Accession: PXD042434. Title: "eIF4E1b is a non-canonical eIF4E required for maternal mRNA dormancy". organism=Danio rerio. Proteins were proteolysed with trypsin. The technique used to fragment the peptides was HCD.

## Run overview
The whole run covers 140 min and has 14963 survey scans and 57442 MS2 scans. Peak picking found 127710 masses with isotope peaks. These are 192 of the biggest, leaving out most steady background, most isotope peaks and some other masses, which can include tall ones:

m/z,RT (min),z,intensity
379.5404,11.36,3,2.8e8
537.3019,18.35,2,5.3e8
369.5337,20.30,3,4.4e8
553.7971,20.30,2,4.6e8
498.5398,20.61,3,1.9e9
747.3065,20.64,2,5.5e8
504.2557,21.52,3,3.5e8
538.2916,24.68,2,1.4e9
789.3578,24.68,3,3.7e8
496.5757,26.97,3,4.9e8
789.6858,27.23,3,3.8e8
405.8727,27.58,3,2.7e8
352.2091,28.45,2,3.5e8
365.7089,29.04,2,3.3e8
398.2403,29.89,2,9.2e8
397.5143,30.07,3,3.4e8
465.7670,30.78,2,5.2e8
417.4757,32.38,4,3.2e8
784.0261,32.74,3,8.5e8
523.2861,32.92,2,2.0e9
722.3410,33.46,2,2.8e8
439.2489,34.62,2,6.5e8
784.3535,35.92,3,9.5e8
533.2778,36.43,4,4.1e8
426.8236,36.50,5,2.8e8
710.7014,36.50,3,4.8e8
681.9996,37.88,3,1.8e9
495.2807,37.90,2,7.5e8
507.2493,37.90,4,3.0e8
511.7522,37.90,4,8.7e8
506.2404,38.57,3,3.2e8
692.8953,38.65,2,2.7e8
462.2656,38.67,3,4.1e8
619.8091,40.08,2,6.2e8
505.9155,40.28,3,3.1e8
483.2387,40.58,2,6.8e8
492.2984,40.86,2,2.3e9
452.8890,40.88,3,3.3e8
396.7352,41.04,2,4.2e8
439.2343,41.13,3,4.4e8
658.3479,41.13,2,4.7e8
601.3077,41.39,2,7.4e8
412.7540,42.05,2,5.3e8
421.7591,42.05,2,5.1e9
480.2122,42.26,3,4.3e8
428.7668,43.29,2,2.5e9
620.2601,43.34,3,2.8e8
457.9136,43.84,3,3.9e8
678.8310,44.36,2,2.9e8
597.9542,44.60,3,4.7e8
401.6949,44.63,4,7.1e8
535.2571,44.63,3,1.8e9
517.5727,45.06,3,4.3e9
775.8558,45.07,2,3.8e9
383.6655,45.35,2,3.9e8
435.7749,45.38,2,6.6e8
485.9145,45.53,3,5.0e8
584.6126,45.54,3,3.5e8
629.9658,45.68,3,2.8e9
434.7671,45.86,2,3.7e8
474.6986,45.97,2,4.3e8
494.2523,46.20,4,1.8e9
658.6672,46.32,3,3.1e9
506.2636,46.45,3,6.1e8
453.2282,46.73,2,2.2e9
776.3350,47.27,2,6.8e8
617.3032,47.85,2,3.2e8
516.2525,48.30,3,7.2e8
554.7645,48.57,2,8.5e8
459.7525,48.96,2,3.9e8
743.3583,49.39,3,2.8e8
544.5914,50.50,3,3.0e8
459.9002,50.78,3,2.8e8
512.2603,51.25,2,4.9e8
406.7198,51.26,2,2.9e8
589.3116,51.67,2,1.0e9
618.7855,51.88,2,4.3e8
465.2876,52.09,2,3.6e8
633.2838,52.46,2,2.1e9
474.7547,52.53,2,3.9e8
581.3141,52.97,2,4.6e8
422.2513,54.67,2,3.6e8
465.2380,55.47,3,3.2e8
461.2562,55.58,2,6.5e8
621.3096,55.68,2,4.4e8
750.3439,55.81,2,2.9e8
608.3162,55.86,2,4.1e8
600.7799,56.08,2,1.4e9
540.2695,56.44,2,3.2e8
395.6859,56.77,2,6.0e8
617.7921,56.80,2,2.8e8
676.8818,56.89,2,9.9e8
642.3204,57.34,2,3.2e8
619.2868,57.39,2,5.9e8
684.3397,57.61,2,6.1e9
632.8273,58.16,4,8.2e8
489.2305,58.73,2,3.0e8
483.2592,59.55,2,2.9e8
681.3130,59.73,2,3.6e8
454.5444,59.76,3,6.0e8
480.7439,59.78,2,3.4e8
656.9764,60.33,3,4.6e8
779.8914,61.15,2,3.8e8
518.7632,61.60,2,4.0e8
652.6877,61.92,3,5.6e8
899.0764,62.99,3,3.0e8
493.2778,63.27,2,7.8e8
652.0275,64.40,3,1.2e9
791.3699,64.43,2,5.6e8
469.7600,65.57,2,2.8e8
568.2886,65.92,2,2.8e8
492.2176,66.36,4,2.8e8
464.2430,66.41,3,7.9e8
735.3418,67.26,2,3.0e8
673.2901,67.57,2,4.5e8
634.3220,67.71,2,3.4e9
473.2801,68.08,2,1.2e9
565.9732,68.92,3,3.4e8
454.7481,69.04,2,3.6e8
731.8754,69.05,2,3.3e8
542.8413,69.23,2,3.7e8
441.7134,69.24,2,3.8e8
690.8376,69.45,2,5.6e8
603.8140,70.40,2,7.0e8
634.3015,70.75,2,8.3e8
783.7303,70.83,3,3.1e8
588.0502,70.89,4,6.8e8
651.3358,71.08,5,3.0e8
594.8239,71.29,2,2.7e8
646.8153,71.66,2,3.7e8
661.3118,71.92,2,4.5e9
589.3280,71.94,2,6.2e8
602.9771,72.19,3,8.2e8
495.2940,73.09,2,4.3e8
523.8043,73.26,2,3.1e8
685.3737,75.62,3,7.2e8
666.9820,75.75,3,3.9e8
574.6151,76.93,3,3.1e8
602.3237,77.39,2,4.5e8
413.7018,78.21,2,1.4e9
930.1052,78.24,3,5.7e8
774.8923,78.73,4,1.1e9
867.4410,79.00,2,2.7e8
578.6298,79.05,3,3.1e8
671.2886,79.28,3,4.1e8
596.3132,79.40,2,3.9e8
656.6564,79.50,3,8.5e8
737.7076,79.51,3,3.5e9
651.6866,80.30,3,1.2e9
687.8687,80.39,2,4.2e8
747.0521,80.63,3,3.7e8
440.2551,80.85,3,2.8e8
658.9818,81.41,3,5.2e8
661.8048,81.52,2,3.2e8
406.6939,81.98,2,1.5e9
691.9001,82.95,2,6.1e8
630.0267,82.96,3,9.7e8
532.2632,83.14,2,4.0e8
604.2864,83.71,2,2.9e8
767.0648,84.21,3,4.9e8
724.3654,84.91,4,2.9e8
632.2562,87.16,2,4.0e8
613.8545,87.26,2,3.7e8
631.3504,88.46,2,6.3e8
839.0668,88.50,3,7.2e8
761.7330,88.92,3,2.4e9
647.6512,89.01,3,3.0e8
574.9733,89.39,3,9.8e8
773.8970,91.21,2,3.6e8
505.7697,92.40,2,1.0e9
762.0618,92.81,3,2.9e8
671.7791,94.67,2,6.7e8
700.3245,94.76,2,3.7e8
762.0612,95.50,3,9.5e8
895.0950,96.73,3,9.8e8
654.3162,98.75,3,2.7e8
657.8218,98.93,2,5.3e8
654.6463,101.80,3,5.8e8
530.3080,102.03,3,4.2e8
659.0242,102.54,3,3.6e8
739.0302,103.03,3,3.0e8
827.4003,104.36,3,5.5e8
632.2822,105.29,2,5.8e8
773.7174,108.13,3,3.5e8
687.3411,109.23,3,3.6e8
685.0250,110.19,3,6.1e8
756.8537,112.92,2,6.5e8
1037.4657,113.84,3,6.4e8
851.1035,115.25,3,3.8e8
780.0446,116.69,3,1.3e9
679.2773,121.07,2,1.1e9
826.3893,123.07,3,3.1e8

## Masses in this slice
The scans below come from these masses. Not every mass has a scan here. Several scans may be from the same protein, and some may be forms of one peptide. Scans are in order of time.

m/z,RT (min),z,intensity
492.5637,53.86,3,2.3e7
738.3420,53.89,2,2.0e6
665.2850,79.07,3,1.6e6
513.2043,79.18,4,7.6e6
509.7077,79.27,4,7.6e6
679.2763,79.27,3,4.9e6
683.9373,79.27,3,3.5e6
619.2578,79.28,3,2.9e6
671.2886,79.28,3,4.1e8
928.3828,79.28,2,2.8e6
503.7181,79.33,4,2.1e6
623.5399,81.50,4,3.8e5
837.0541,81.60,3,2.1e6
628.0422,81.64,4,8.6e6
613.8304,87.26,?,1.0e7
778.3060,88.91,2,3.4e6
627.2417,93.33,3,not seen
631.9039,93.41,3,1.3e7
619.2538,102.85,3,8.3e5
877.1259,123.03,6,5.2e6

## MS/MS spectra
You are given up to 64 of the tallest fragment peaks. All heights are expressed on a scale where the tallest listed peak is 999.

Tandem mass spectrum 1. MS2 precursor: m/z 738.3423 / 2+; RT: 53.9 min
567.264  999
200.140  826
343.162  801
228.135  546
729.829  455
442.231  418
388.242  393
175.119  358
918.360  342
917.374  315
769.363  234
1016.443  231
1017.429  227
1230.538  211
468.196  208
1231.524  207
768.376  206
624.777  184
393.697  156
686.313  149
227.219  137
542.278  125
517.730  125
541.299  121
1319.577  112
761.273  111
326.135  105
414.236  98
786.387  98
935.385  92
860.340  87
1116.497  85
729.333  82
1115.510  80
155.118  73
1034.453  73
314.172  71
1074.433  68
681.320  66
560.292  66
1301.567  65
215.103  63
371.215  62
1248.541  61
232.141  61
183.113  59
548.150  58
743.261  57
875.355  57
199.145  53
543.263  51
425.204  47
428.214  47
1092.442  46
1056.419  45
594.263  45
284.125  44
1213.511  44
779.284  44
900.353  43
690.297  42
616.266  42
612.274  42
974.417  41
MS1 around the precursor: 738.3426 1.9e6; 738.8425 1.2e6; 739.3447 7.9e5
Suggested sequence: NIDVVC[+45.9877]PEGDGRR
Probability: 90%
Close rivals: none
Protein: Protease 1 (P15636, Achromobacter lyticus), a common contaminant
Peaks accounted for:
mz,ion
175.119,y(1)
388.242,y(3)
560.292,y(5)
786.387,y(7)
393.697,y(7)^2
935.385,y(8)
468.196,y(8)^2
1034.453,y(9)
517.730,y(9)^2
567.264,y(10)^2
1248.541,y(11)
624.777,y(11)^2
681.320,y(12)^2
228.135,b(2)
343.162,b(3)
442.231,b(4)
541.299,b(5)
690.297,b(6)
1301.567,b(12)
371.215,y(3)-NH3
542.278,y(5)-H2O
543.263,y(5)-NH3
768.376,y(7)-H2O
769.363,y(7)-NH3
917.374,y(8)-H2O
918.360,y(8)-NH3
1016.443,y(9)-H2O
1017.429,y(9)-NH3
1115.510,y(10)-H2O
1116.497,y(10)-NH3
1230.538,y(11)-H2O
1231.524,y(11)-NH3
616.266,y(11)-NH3^2
326.135,b(3)-NH3
425.204,b(4)-NH3
200.140,a(2)
414.236,a(4)
729.333,precursor-H2O^2
729.829,precursor-NH3^2
199.145,int(VV)
215.103,int(DV)
284.125,int(PEG)
314.172,int(DVV)
612.274,int(PEGDGR)

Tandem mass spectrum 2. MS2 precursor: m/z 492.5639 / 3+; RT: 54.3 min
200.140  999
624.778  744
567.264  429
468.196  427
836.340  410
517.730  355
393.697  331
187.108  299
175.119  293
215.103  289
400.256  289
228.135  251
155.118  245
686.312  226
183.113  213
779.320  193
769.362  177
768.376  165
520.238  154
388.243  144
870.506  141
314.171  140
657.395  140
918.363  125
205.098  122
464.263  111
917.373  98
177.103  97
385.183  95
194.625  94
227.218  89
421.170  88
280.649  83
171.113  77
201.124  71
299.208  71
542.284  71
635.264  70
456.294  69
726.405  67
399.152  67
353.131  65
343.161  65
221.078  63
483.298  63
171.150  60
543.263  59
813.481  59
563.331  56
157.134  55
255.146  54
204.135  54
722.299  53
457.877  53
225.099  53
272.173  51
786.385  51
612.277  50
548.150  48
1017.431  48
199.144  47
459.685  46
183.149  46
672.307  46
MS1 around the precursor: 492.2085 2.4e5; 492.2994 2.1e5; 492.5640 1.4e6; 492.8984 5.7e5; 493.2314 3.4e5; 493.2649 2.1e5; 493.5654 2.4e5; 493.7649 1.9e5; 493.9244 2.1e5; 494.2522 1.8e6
Same neutral mass as scan 1, at another charge and at about the same time. Recurring here: that scan's y(1), y(3), y(7), y(7)^2, y(8)^2, y(9)^2, y(10)^2 and y(11)^2.
Suggested sequence: NIDVVC[+45.9877]PEGDGRR
Probability: 90%
Close rivals: none
Protein: Protease 1 (P15636, Achromobacter lyticus), a common contaminant
Peaks accounted for:
mz,ion
175.119,y(1)
388.243,y(3)
194.625,y(3)^2
280.649,y(5)^2
786.385,y(7)
393.697,y(7)^2
468.196,y(8)^2
517.730,y(9)^2
567.264,y(10)^2
624.778,y(11)^2
228.135,b(2)
343.161,b(3)
542.284,y(5)-H2O
543.263,y(5)-NH3
672.307,y(6)-NH3
768.376,y(7)-H2O
769.362,y(7)-NH3
385.183,y(7)-NH3^2
917.373,y(8)-H2O
918.363,y(8)-NH3
459.685,y(8)-NH3^2
1017.431,y(9)-NH3
200.140,a(2)
171.150,int(VV-CO)
187.108,int(DV-CO)
199.144,int(VV)
215.103,int(DV)
314.171,int(DVV)
399.152,int(PEGD)
612.277,int(PEGDGR)

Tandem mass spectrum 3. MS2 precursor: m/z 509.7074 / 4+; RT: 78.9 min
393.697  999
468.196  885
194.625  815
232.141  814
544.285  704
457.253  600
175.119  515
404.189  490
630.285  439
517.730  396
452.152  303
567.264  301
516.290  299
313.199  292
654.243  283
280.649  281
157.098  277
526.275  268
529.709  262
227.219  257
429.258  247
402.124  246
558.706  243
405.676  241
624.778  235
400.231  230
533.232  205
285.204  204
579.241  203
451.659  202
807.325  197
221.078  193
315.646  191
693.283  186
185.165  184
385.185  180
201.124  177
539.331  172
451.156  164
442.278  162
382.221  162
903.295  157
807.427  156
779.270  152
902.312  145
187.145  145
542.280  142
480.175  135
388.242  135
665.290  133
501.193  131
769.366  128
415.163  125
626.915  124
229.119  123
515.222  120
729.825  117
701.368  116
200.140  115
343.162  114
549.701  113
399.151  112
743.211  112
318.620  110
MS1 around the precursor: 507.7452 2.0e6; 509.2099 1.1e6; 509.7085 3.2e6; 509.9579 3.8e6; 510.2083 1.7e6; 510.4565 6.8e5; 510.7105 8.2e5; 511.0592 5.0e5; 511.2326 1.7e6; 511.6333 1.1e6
Suggested sequence: GVSGSC(+45.99)NIDVVC(+45.99)PEGDGRR, carrying an aluminium ion in place of three protons (+23.958 Da) at an undetermined site
Probability: 40%
Close rivals: something unlisted (60%)
Protein: Protease 1 (P15636, Achromobacter lyticus), a common contaminant, if the peptide is right
Peaks accounted for:
mz,ion
175.119,y(1)
388.242,y(3)
194.625,y(3)^2
280.649,y(5)^2
393.697,y(7)^2
468.196,y(8)^2
517.730,y(9)^2
567.264,y(10)^2
157.098,b(2)
903.295,b(9)
542.280,y(5)-H2O
769.366,y(7)-NH3
385.185,y(7)-NH3^2
399.151,int(PEGD)

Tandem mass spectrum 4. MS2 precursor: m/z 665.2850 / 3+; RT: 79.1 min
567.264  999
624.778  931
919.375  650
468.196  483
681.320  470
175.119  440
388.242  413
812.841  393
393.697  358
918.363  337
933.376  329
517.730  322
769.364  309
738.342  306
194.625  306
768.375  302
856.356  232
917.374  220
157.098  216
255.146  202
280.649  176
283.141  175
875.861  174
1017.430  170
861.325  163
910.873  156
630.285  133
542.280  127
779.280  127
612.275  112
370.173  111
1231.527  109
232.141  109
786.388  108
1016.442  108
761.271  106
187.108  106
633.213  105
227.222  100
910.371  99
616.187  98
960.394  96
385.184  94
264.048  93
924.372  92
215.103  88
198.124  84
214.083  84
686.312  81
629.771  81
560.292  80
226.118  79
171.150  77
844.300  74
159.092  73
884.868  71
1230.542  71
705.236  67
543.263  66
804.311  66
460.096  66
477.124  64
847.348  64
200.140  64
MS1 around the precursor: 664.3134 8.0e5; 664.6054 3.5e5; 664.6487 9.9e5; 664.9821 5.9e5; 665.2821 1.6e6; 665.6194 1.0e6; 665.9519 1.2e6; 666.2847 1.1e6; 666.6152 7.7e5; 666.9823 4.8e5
Suggested sequence: GVS[-18.0106]GSC[+45.9877]NIDVVC[+45.9877]PEGDGRR
Probability: 20%
Close rivals: GVSGS[-18.0106]C[+45.9877]NIDVVC[+45.9877]PEGDGRR (20%); something unlisted (60%)
Protein: Protease 1 (P15636, Achromobacter lyticus), a common contaminant, if the peptide is right
Peaks accounted for (best match):
mz,ion
175.119,y(1)
388.242,y(3)
194.625,y(3)^2
560.292,y(5)
280.649,y(5)^2
786.388,y(7)
393.697,y(7)^2
468.196,y(8)^2
517.730,y(9)^2
567.264,y(10)^2
624.778,y(11)^2
681.320,y(12)^2
738.342,y(13)^2
812.841,y(14)^2
856.356,y(15)^2
884.868,y(16)^2
919.375,y(17)^2
157.098,b(2)
226.118,b(3)
283.141,b(4)
370.173,b(5)
633.213,b(7)
861.325,b(9)
960.394,b(10)
910.371,b(18)^2
542.280,y(5)-H2O
543.263,y(5)-NH3
768.375,y(7)-H2O
769.364,y(7)-NH3
385.184,y(7)-NH3^2
917.374,y(8)-H2O
918.363,y(8)-NH3
1016.442,y(9)-H2O
1017.430,y(9)-NH3
1230.542,y(11)-H2O
1231.527,y(11)-NH3
847.348,y(15)-H2O^2
875.861,y(16)-H2O^2
910.873,y(17)-NH3^2
616.187,b(7)-NH3
844.300,b(9)-NH3
198.124,a(3)
255.146,a(4)
187.108,int(DV-CO)
214.083,int(S[-18.0106]GS)
215.103,int(DV)
264.048,int(C[+45.9877]N)
612.275,int(PEGDGR)

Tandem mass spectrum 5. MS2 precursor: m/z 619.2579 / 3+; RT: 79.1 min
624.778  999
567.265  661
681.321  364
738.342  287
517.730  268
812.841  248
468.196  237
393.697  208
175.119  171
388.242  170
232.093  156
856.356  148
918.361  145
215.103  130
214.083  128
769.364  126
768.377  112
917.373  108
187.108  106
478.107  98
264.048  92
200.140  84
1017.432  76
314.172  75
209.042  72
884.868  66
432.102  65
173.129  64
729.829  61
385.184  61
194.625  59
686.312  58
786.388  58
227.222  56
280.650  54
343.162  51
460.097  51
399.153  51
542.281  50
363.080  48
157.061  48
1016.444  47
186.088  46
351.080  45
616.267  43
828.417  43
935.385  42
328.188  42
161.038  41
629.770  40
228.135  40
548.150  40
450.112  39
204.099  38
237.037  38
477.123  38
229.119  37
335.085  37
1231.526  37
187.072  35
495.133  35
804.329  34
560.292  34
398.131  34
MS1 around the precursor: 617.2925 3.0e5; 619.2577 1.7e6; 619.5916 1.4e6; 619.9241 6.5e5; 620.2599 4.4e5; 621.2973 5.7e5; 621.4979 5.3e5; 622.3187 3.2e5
Compared with scan 1, the neutral mass is about 380.08 Da heavier. Shared peaks include that scan's y(7), y(7)^2, y(8), y(8)^2, y(9)^2, y(10)^2, y(11)^2 and y(12)^2.
Suggested sequence: SGSC[+45.9877]NIDVVC[+45.9877]PEGDGRR
Probability: 90%
Close rivals: none
Protein: Protease 1 (P15636, Achromobacter lyticus), a common contaminant
Peaks accounted for:
mz,ion
175.119,y(1)
388.242,y(3)
194.625,y(3)^2
560.292,y(5)
280.650,y(5)^2
786.388,y(7)
393.697,y(7)^2
935.385,y(8)
468.196,y(8)^2
517.730,y(9)^2
567.265,y(10)^2
624.778,y(11)^2
681.321,y(12)^2
738.342,y(13)^2
812.841,y(14)^2
856.356,y(15)^2
884.868,y(16)^2
232.093,b(3)
495.133,b(5)
542.281,y(5)-H2O
768.377,y(7)-H2O
769.364,y(7)-NH3
385.184,y(7)-NH3^2
917.373,y(8)-H2O
918.361,y(8)-NH3
1016.444,y(9)-H2O
1017.432,y(9)-NH3
1231.526,y(11)-NH3
616.267,y(11)-NH3^2
729.829,y(13)-NH3^2
804.329,y(14)-NH3^2
214.083,b(3)-H2O
363.080,b(4)-H2O
477.123,b(5)-H2O
478.107,b(5)-NH3
204.099,a(3)
187.072,int(EG)
187.108,int(DV-CO)
200.140,int(NI-CO)
209.042,int(SC[+45.9877]-CO)
215.103,int(DV)
228.135,int(NI)
229.119,int(ID)
237.037,int(SC[+45.9877])
264.048,int(C[+45.9877]N)
314.172,int(DVV)
328.188,int(IDV)
343.162,int(NID)
351.080,int(SC[+45.9877]N)
399.153,int(PEGD)

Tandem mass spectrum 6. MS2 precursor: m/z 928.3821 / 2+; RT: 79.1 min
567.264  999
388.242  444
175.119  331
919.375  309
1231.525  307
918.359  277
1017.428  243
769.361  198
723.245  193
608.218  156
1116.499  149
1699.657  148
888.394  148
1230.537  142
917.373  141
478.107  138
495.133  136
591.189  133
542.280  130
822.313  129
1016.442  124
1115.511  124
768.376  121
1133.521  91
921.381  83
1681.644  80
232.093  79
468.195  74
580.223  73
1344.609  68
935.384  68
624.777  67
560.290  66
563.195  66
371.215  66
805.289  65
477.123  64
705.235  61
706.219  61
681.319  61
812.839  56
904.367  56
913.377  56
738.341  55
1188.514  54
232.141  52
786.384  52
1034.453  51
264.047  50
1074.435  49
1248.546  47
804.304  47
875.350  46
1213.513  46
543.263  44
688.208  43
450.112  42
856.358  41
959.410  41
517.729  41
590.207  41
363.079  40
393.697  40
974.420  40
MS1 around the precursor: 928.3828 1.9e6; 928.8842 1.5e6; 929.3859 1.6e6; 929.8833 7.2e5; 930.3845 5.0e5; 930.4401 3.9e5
The same neutral mass as scan 5, at another charge and at about the same time. Recurring here: scan 5's y(8)^2, y(9)^2, y(10)^2, y(11)^2, y(12)^2, y(13)^2, y(14)^2 and y(15)^2.
Suggested sequence: SGSC[+45.9877]NIDVVC[+45.9877]PEGDGRR
Probability: 90%
Close rivals: none
Protein: Protease 1 (P15636, Achromobacter lyticus), a common contaminant
Peaks accounted for:
mz,ion
175.119,y(1)
388.242,y(3)
560.290,y(5)
786.384,y(7)
935.384,y(8)
468.195,y(8)^2
1034.453,y(9)
517.729,y(9)^2
1133.521,y(10)
567.264,y(10)^2
1248.546,y(11)
624.777,y(11)^2
681.319,y(12)^2
738.341,y(13)^2
812.839,y(14)^2
856.358,y(15)^2
232.093,b(3)
495.133,b(5)
608.218,b(6)
723.245,b(7)
822.313,b(8)
921.381,b(9)
1681.644,b(16)
371.215,y(3)-NH3
542.280,y(5)-H2O
543.263,y(5)-NH3
768.376,y(7)-H2O
769.361,y(7)-NH3
917.373,y(8)-H2O
918.359,y(8)-NH3
1016.442,y(9)-H2O
1017.428,y(9)-NH3
1115.511,y(10)-H2O
1116.499,y(10)-NH3
1230.537,y(11)-H2O
1231.525,y(11)-NH3
1344.609,y(12)-NH3
363.079,b(4)-H2O
477.123,b(5)-H2O
478.107,b(5)-NH3
590.207,b(6)-H2O
591.189,b(6)-NH3
705.235,b(7)-H2O
706.219,b(7)-NH3
804.304,b(8)-H2O
805.289,b(8)-NH3
580.223,a(6)
919.375,precursor-H2O^2
264.047,int(C[+45.9877]N)

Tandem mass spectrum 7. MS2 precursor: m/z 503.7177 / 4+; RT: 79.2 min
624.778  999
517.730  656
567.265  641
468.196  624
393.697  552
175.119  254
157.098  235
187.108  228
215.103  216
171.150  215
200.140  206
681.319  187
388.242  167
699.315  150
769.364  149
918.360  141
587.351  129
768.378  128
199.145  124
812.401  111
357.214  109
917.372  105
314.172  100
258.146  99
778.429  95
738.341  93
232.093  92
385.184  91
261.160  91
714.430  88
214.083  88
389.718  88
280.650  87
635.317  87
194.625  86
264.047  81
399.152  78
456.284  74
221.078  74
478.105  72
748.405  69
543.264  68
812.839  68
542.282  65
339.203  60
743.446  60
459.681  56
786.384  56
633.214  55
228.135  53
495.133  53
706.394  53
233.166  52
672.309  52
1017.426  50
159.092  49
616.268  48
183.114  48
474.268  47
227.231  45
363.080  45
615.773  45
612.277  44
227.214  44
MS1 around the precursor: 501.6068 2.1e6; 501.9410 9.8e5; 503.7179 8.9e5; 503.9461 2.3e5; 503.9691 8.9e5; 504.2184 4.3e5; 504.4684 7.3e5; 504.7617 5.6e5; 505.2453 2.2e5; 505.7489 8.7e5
Compared with scan 5, this peptide measures about 156.09 Da heavier. Recurring here: scan 5's y(7)^2, y(8)^2, y(9)^2, y(10)^2, y(11)^2, y(12)^2, y(13)^2 and y(14)^2.
Suggested sequence: GVSGSC[+45.9877]NIDVVC[+45.9877]PEGDGRR
Probability: 90%
Close rivals: none
Protein: Protease 1 (P15636, Achromobacter lyticus), a common contaminant
Peaks accounted for:
mz,ion
175.119,y(1)
388.242,y(3)
194.625,y(3)^2
280.650,y(5)^2
786.384,y(7)
393.697,y(7)^2
468.196,y(8)^2
517.730,y(9)^2
567.265,y(10)^2
624.778,y(11)^2
681.319,y(12)^2
738.341,y(13)^2
812.839,y(14)^2
157.098,b(2)
542.282,y(5)-H2O
543.264,y(5)-NH3
672.309,y(6)-NH3
768.378,y(7)-H2O
769.364,y(7)-NH3
385.184,y(7)-NH3^2
917.372,y(8)-H2O
918.360,y(8)-NH3
459.681,y(8)-NH3^2
1017.426,y(9)-NH3
615.773,y(11)-H2O^2
616.268,y(11)-NH3^2
633.214,b(7)-H2O
187.108,int(VS)
200.140,int(NI-CO)
214.083,int(SGS-H2O)
215.103,int(DV)
228.135,int(NI)
232.093,int(SGS)
264.047,int(C[+45.9877]N)
314.172,int(DVV)
399.152,int(PEGD)
612.277,int(PEGDGR)
Looks chimeric with: VVSAVLQLGNM(+15.99)SFK, charge 3, m/z 503.61; its peaks: b(2) 199.145, b(4) 357.214, b(5) 456.284, y(6) 699.315, y(7) 812.401

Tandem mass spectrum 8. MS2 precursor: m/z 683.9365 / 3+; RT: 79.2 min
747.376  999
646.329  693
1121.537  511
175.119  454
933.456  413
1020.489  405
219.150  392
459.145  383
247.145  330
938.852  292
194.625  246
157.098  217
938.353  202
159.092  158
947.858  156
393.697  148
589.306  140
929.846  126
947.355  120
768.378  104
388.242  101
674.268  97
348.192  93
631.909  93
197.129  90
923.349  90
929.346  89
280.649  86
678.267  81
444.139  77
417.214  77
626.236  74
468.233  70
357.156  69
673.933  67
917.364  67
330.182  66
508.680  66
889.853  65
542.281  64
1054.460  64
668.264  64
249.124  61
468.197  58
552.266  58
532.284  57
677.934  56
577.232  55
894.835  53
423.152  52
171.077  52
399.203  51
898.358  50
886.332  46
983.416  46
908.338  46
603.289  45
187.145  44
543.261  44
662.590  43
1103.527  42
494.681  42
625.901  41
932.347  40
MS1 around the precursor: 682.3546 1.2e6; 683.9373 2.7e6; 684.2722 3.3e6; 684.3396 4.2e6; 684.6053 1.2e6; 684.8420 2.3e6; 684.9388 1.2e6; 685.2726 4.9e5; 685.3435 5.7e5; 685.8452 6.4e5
Suggested sequence: GVSGSC(+45.99)NIDVVC(+45.99)PEGDGRR with a calcium ion in place of two protons (+37.947 Da) (unlocalised)
Probability: 40%
Close rivals: something unlisted (60%)
Protein: Protease 1 (P15636, Achromobacter lyticus), a common contaminant, if the peptide is right
Peaks accounted for:
mz,ion
175.119,y(1)
388.242,y(3)
194.625,y(3)^2
280.649,y(5)^2
393.697,y(7)^2
468.197,y(8)^2
947.355,y(17)^2
631.909,y(17)^3
157.098,b(2)
938.353,b(18)^2
542.281,y(5)-H2O
543.261,y(5)-NH3
768.378,y(7)-H2O
894.835,y(16)-H2O^2
938.852,y(17)-NH3^2
929.346,b(18)-H2O^2
677.934,precursor-H2O^3
678.267,precursor-NH3^3
929.846,b(18)-H2O^2 iso1
947.858,y(17)^2 iso1

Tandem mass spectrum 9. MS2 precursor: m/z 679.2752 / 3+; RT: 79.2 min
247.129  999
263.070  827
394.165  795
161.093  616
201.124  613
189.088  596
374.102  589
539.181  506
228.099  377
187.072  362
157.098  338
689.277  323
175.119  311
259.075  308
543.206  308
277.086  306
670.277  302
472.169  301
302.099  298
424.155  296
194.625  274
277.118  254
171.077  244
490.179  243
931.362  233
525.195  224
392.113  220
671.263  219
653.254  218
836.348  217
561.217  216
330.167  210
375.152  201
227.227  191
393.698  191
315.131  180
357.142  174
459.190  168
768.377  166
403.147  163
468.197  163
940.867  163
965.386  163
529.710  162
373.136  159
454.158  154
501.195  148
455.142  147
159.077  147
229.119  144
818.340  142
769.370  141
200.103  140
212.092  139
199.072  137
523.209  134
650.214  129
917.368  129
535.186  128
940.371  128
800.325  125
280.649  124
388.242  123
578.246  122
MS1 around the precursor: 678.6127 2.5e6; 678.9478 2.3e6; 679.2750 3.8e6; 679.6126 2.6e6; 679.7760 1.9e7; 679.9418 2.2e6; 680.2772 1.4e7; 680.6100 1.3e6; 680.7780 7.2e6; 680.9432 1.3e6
Suggested sequence: none found

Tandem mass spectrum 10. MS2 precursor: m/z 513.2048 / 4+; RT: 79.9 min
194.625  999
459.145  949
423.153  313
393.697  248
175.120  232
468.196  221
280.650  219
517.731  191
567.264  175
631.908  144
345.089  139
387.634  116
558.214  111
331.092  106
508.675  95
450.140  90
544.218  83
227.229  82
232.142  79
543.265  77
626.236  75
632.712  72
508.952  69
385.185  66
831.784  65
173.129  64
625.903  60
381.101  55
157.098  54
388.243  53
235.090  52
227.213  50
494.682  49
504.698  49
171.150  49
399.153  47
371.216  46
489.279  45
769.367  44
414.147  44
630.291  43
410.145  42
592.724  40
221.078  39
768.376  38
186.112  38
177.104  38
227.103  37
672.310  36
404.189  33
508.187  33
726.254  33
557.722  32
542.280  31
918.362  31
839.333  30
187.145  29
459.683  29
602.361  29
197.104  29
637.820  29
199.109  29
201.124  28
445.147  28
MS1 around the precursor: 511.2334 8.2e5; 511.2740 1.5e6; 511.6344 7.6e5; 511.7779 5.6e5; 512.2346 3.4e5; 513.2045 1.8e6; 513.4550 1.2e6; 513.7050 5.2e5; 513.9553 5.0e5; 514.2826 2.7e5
Suggested sequence: GVSGSC(+45.99)NIDVVC(+45.99)PEGDGRR, carrying a calcium ion in place of two protons (+37.947 Da) at an undetermined site
Probability: 40%
Close rivals: something unlisted (60%)
Protein: Protease 1 (P15636, Achromobacter lyticus), a common contaminant, if the peptide is right
Peaks accounted for:
mz,ion
175.120,y(1)
388.243,y(3)
194.625,y(3)^2
280.650,y(5)^2
393.697,y(7)^2
468.196,y(8)^2
517.731,y(9)^2
567.264,y(10)^2
631.908,y(17)^3
157.098,b(2)
371.216,y(3)-NH3
186.112,y(3)-NH3^2
542.280,y(5)-H2O
543.265,y(5)-NH3
672.310,y(6)-NH3
768.376,y(7)-H2O
769.367,y(7)-NH3
385.185,y(7)-NH3^2
918.362,y(8)-NH3
459.683,y(8)-NH3^2
508.952,precursor-NH3^4
199.109,int(PE-CO)
227.103,int(PE)
399.153,int(PEGD)

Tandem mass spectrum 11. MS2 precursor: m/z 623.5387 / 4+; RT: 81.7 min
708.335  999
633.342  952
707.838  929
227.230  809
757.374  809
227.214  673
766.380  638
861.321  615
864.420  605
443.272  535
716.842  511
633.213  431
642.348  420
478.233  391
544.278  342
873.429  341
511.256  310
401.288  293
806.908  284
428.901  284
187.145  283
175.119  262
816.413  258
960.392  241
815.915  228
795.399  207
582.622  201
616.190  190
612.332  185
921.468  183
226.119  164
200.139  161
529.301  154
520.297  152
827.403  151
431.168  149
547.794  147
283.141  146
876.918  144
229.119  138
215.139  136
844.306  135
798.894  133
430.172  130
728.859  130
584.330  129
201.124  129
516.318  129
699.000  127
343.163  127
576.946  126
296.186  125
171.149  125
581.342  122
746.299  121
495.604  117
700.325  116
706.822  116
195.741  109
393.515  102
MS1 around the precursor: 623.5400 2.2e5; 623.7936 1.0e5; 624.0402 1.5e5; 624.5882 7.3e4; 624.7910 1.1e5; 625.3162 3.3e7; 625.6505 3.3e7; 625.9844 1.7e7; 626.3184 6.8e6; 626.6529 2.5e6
Suggested sequence: GVS[-18.0106]GSC[+45.9877]NIDVVC[+45.9877]PEGDGRRDIIR
Probability: 20%
Close rivals: GVSGS[-18.0106]C[+45.9877]NIDVVC[+45.9877]PEGDGRRDIIR (15%); something unlisted (65%)
Protein: Protease 1 (P15636, Achromobacter lyticus), a common contaminant, if the peptide is right
Peaks accounted for (best match):
mz,ion
175.119,y(1)
401.288,y(3)
516.318,y(4)
443.272,y(7)^2
529.301,y(9)^2
642.348,y(11)^2
716.842,y(12)^2
478.233,y(12)^3
766.380,y(13)^2
511.256,y(13)^3
815.915,y(14)^2
544.278,y(14)^3
873.429,y(15)^2
582.622,y(15)^3
226.119,b(3)
283.141,b(4)
633.213,b(7)
746.299,b(8)
861.321,b(9)
960.392,b(10)
520.297,y(9)-H2O^2
633.342,y(11)-H2O^2
707.838,y(12)-H2O^2
708.335,y(12)-NH3^2
757.374,y(13)-H2O^2
806.908,y(14)-H2O^2
864.420,y(15)-H2O^2
616.190,b(7)-NH3
844.306,b(9)-NH3
201.124,int(ID-CO)
229.119,int(ID)
343.163,int(NID)
816.413,y(14)^2 iso1

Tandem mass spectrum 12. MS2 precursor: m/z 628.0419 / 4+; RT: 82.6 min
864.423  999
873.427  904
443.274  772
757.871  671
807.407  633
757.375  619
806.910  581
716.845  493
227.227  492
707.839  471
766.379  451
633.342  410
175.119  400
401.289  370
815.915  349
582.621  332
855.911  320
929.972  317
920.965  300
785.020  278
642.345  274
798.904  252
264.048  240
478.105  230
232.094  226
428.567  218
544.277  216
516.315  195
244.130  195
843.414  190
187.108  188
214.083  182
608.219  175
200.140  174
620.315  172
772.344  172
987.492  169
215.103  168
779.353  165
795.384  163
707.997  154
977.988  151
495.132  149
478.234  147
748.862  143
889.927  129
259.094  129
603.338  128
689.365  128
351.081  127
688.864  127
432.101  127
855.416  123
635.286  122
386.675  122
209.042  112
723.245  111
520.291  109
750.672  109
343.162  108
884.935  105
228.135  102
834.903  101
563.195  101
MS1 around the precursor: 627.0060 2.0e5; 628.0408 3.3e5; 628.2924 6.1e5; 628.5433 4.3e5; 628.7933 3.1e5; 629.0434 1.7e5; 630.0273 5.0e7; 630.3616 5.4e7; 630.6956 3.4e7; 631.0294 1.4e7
Compared with scan 7, the neutral mass is about 497.30 Da heavier. Recurring here: scan 7's y(1). Shifted by that mass, divided by the ion's charge: scan 7's y(3)^2 to 443.274 (y(7)^2 here), y(7)^2 to 642.345 (y(11)^2 here), y(8)^2 to 716.845 (y(12)^2 here), y(9)^2 to 766.379 (y(13)^2 here), y(10)^2 to 815.915 (y(14)^2 here).
Suggested sequence: GVSGSC[+45.9877]NIDVVC[+45.9877]PEGDGRRDIIR
Probability: 90%
Close rivals: none
Protein: Protease 1 (P15636, Achromobacter lyticus), a common contaminant
Peaks accounted for:
mz,ion
175.119,y(1)
401.289,y(3)
516.315,y(4)
443.274,y(7)^2
642.345,y(11)^2
428.567,y(11)^3
716.845,y(12)^2
478.234,y(12)^3
766.379,y(13)^2
815.915,y(14)^2
544.277,y(14)^3
873.427,y(15)^2
582.621,y(15)^3
929.972,y(16)^2
620.315,y(16)^3
707.997,y(18)^3
785.020,y(21)^3
244.130,b(3)
520.291,y(9)-H2O^2
633.342,y(11)-H2O^2
707.839,y(12)-H2O^2
757.375,y(13)-H2O^2
757.871,y(13)-NH3^2
806.910,y(14)-H2O^2
807.407,y(14)-NH3^2
864.423,y(15)-H2O^2
920.965,y(16)-H2O^2
977.988,y(17)-H2O^2
187.108,int(VS)
200.140,int(NI-CO)
214.083,int(SGS-H2O)
215.103,int(DV)
228.135,int(NI)
232.094,int(SGS)
264.048,int(C[+45.9877]N)
343.162,int(NID)
351.081,int(SC[+45.9877]N)

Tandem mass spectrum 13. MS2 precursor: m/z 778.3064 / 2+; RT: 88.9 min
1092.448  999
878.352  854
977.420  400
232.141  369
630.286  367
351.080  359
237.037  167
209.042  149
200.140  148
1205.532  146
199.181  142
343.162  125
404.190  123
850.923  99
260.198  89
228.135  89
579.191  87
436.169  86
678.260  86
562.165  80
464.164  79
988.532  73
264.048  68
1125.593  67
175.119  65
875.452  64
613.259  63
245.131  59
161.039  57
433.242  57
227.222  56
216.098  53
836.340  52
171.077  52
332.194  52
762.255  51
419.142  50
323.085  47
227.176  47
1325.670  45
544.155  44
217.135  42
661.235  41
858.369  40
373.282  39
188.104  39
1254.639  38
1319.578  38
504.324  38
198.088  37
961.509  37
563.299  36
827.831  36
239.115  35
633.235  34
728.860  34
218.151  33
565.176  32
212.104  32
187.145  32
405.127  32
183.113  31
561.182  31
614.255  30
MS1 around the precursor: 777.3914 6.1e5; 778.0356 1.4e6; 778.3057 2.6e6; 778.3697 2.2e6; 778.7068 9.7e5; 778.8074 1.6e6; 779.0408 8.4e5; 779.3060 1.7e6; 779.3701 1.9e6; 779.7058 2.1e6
Suggested sequence: SC[+45.9877]NIDVVC[+45.9877]PEGDGR
Probability: 90%
Close rivals: none
Protein: Protease 1 (P15636, Achromobacter lyticus), a common contaminant
Peaks accounted for:
mz,ion
175.119,y(1)
232.141,y(2)
404.190,y(4)
630.286,y(6)
878.352,y(8)
977.420,y(9)
1092.448,y(10)
1205.532,y(11)
1319.578,y(12)
237.037,b(2)
351.080,b(3)
464.164,b(4)
579.191,b(5)
678.260,b(6)
613.259,y(6)-NH3
762.255,y(7)-NH3
561.182,b(5)-H2O
562.165,b(5)-NH3
661.235,b(6)-NH3
209.042,a(2)
323.085,a(3)
436.169,a(4)
200.140,int(NI-CO)
228.135,int(NI)
264.048,int(C[+45.9877]N)
343.162,int(NID)

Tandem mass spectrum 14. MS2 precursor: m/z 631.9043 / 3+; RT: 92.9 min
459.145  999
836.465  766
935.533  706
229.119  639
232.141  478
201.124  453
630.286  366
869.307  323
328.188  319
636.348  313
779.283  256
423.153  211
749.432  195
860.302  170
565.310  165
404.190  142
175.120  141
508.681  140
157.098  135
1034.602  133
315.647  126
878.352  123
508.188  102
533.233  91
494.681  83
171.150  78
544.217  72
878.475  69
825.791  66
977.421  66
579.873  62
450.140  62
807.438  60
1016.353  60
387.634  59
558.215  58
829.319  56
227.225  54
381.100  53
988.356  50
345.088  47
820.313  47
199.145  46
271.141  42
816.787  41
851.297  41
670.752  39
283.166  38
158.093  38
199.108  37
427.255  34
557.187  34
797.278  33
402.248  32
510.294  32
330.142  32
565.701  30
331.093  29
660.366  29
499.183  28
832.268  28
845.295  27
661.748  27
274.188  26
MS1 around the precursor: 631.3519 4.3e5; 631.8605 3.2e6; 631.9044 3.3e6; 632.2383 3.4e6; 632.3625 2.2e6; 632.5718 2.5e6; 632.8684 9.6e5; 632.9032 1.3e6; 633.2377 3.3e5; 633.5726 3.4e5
Suggested sequence: GVSGSC(+45.99)NIDVVC(+45.99)PEGDGR + a calcium ion in place of two protons (+37.947 Da) (site open)
Probability: 40%
Close rivals: something unlisted (60%)
Protein: Protease 1 (P15636, Achromobacter lyticus), a common contaminant, if the peptide is right
Peaks accounted for:
mz,ion
175.120,y(1)
232.141,y(2)
404.190,y(4)
533.233,y(5)
630.286,y(6)
315.647,y(6)^2
779.283,y(7)
878.352,y(8)
977.421,y(9)
565.701,y(10)^2
797.278,y(14)^2
825.791,y(15)^2
869.307,y(16)^2
579.873,y(16)^3
157.098,b(2)
1016.353,b(10)
158.093,y(1)-NH3
330.142,y(3)-NH3
557.187,y(10)-NH3^2
670.752,y(12)-NH3^2
816.787,y(15)-H2O^2
860.302,y(16)-H2O^2
988.356,a(10)

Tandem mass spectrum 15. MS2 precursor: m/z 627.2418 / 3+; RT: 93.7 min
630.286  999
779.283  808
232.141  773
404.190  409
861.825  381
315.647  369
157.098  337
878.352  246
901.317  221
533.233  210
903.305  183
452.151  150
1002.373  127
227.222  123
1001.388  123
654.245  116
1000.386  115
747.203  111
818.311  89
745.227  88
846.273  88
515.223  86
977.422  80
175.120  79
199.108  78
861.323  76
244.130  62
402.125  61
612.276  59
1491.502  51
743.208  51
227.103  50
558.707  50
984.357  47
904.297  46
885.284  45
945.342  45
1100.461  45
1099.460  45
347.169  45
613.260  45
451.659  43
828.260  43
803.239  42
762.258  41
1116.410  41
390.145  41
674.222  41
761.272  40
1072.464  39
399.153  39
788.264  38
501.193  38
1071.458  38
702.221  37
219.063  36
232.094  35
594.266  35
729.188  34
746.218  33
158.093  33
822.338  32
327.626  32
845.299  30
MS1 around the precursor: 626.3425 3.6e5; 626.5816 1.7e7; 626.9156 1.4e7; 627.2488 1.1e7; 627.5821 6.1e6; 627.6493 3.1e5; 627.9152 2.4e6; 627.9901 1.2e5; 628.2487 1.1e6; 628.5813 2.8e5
Suggested sequence: GVSGSC(+45.99)NIDVVC(+45.99)PEGDGR plus an aluminium ion in place of three protons (+23.958 Da), site not determined
Probability: 40%
Close rivals: something unlisted (60%)
Protein: Protease 1 (P15636, Achromobacter lyticus), a common contaminant, if the peptide is right
Peaks accounted for:
mz,ion
175.120,y(1)
232.141,y(2)
347.169,y(3)
404.190,y(4)
533.233,y(5)
630.286,y(6)
315.647,y(6)^2
779.283,y(7)
390.145,y(7)^2
878.352,y(8)
977.422,y(9)
1116.410,y(10)
558.707,y(10)^2
157.098,b(2)
244.130,b(3)
158.093,y(1)-NH3
515.223,y(5)-H2O
612.276,y(6)-H2O
613.260,y(6)-NH3
761.272,y(7)-H2O
762.258,y(7)-NH3
861.323,y(8)-NH3
885.284,b(9)-H2O
984.357,b(10)-H2O
199.108,int(PE-CO)
227.103,int(PE)
232.094,int(SGS)
399.153,int(PEGD)

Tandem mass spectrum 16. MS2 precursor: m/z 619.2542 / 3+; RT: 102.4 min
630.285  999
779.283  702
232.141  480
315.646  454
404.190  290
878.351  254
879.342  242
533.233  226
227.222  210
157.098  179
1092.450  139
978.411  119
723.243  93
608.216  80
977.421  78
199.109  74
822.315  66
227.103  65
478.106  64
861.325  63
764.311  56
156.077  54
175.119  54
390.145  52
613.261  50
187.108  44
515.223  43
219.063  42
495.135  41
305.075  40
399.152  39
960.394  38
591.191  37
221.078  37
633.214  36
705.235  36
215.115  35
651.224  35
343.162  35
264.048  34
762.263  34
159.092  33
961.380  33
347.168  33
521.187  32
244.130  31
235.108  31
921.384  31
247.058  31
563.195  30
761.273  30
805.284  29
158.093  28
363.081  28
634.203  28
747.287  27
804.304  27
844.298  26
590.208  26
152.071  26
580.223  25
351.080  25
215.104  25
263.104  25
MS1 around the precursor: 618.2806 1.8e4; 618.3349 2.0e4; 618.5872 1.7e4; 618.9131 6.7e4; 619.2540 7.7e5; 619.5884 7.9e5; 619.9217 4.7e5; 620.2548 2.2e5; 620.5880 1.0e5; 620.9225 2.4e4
Compared with scan 7, the neutral mass is about 156.10 Da lighter. The peaks in common include scan 7's b(2) and y(1). Moved by the same mass, divided by the ion's charge: scan 7's y(3) to 232.141 (y(2) here), y(7) to 630.285 (y(6) here), y(7)^2 to 315.646 (y(6)^2 here), y(8)^2 to 390.145 (y(7)^2 here).
Suggested sequence: GVSGSC[+45.9877]NIDVVC[+45.9877]PEGDGR
Probability: 90%
Close rivals: none
Protein: Protease 1 (P15636, Achromobacter lyticus), a common contaminant
Peaks accounted for:
mz,ion
175.119,y(1)
232.141,y(2)
347.168,y(3)
404.190,y(4)
533.233,y(5)
630.285,y(6)
315.646,y(6)^2
779.283,y(7)
390.145,y(7)^2
878.351,y(8)
977.421,y(9)
1092.450,y(10)
157.098,b(2)
244.130,b(3)
651.224,b(7)
764.311,b(8)
879.342,b(9)
978.411,b(10)
158.093,y(1)-NH3
215.115,y(2)-NH3
515.223,y(5)-H2O
761.273,y(7)-H2O
762.263,y(7)-NH3
633.214,b(7)-H2O
634.203,b(7)-NH3
747.287,b(8)-NH3
861.325,b(9)-H2O
960.394,b(10)-H2O
961.380,b(10)-NH3
187.108,int(VS)
199.109,int(PE-CO)
215.104,int(DV)
219.063,int(C[+45.9877]P-CO)
227.103,int(PE)
247.058,int(C[+45.9877]P)
264.048,int(C[+45.9877]N)
343.162,int(NID)
351.080,int(SC[+45.9877]N)
399.152,int(PEGD)

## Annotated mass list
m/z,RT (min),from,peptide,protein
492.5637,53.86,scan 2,NIDVVC[+45.9877]PEGDGRR,"Protease 1 (P15636) of Achromobacter lyticus, a contaminant"
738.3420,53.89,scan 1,NIDVVC[+45.9877]PEGDGRR,"Protease 1 (P15636) of Achromobacter lyticus, a contaminant"
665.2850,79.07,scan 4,GVS[-18.0106]GSC[+45.9877]NIDVVC[+45.9877]PEGDGRR (only a guess),"Protease 1 (P15636) of Achromobacter lyticus, a contaminant, if the peptide is right"
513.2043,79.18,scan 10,GVSGSC(+45.99)NIDVVC(+45.99)PEGDGRR + a calcium ion in place of two protons (+37.947 Da) (site open) (only a guess),"Protease 1 (P15636) of Achromobacter lyticus, a contaminant, if the peptide is right"
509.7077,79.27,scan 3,GVSGSC(+45.99)NIDVVC(+45.99)PEGDGRR with an aluminium ion in place of three protons (+23.958 Da) (unlocalised) (only a guess),"Protease 1 (P15636) of Achromobacter lyticus, a contaminant, if the peptide is right"
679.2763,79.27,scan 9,unknown,-
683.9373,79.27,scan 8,"GVSGSC(+45.99)NIDVVC(+45.99)PEGDGRR, carrying a calcium ion in place of two protons (+37.947 Da) at an undetermined site (only a guess)","Protease 1 (P15636) of Achromobacter lyticus, a contaminant, if the peptide is right"
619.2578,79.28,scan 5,SGSC[+45.9877]NIDVVC[+45.9877]PEGDGRR,"Protease 1 (P15636) of Achromobacter lyticus, a contaminant"
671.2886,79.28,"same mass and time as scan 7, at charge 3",GVSGSC[+45.9877]NIDVVC[+45.9877]PEGDGRR,"Protease 1 (P15636) of Achromobacter lyticus, a contaminant"
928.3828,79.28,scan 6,SGSC[+45.9877]NIDVVC[+45.9877]PEGDGRR,"Protease 1 (P15636) of Achromobacter lyticus, a contaminant"
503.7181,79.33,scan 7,GVSGSC[+45.9877]NIDVVC[+45.9877]PEGDGRR,"Protease 1 (P15636) of Achromobacter lyticus, a contaminant"
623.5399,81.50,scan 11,GVS[-18.0106]GSC[+45.9877]NIDVVC[+45.9877]PEGDGRRDIIR (only a guess),"Protease 1 (P15636) of Achromobacter lyticus, a contaminant, if the peptide is right"
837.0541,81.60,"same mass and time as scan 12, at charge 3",GVSGSC[+45.9877]NIDVVC[+45.9877]PEGDGRRDIIR,"Protease 1 (P15636) of Achromobacter lyticus, a contaminant"
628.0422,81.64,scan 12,GVSGSC[+45.9877]NIDVVC[+45.9877]PEGDGRRDIIR,"Protease 1 (P15636) of Achromobacter lyticus, a contaminant"
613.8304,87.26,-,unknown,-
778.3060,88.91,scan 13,SC[+45.9877]NIDVVC[+45.9877]PEGDGR,"Protease 1 (P15636) of Achromobacter lyticus, a contaminant"
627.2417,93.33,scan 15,"GVSGSC(+45.99)NIDVVC(+45.99)PEGDGR and an aluminium ion in place of three protons (+23.958 Da), position not fixed by the fragments (only a guess)","Protease 1 (P15636) of Achromobacter lyticus, a contaminant, if the peptide is right"
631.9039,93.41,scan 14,"GVSGSC(+45.99)NIDVVC(+45.99)PEGDGR plus a calcium ion in place of two protons (+37.947 Da), site not determined (only a guess)","Protease 1 (P15636) of Achromobacter lyticus, a contaminant, if the peptide is right"
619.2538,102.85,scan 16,GVSGSC[+45.9877]NIDVVC[+45.9877]PEGDGR,"Protease 1 (P15636) of Achromobacter lyticus, a contaminant"
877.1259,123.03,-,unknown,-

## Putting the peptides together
- Scans 1, 2, 5, 6, 7, 12, 13 and 16: 6 peptides of Protease 1 (P15636, Achromobacter lyticus), a common contaminant. These scans cover residues 206-228 of its 653 residues. Scans 3, 4, 8, 10, 11, 14 and 15 may belong here too.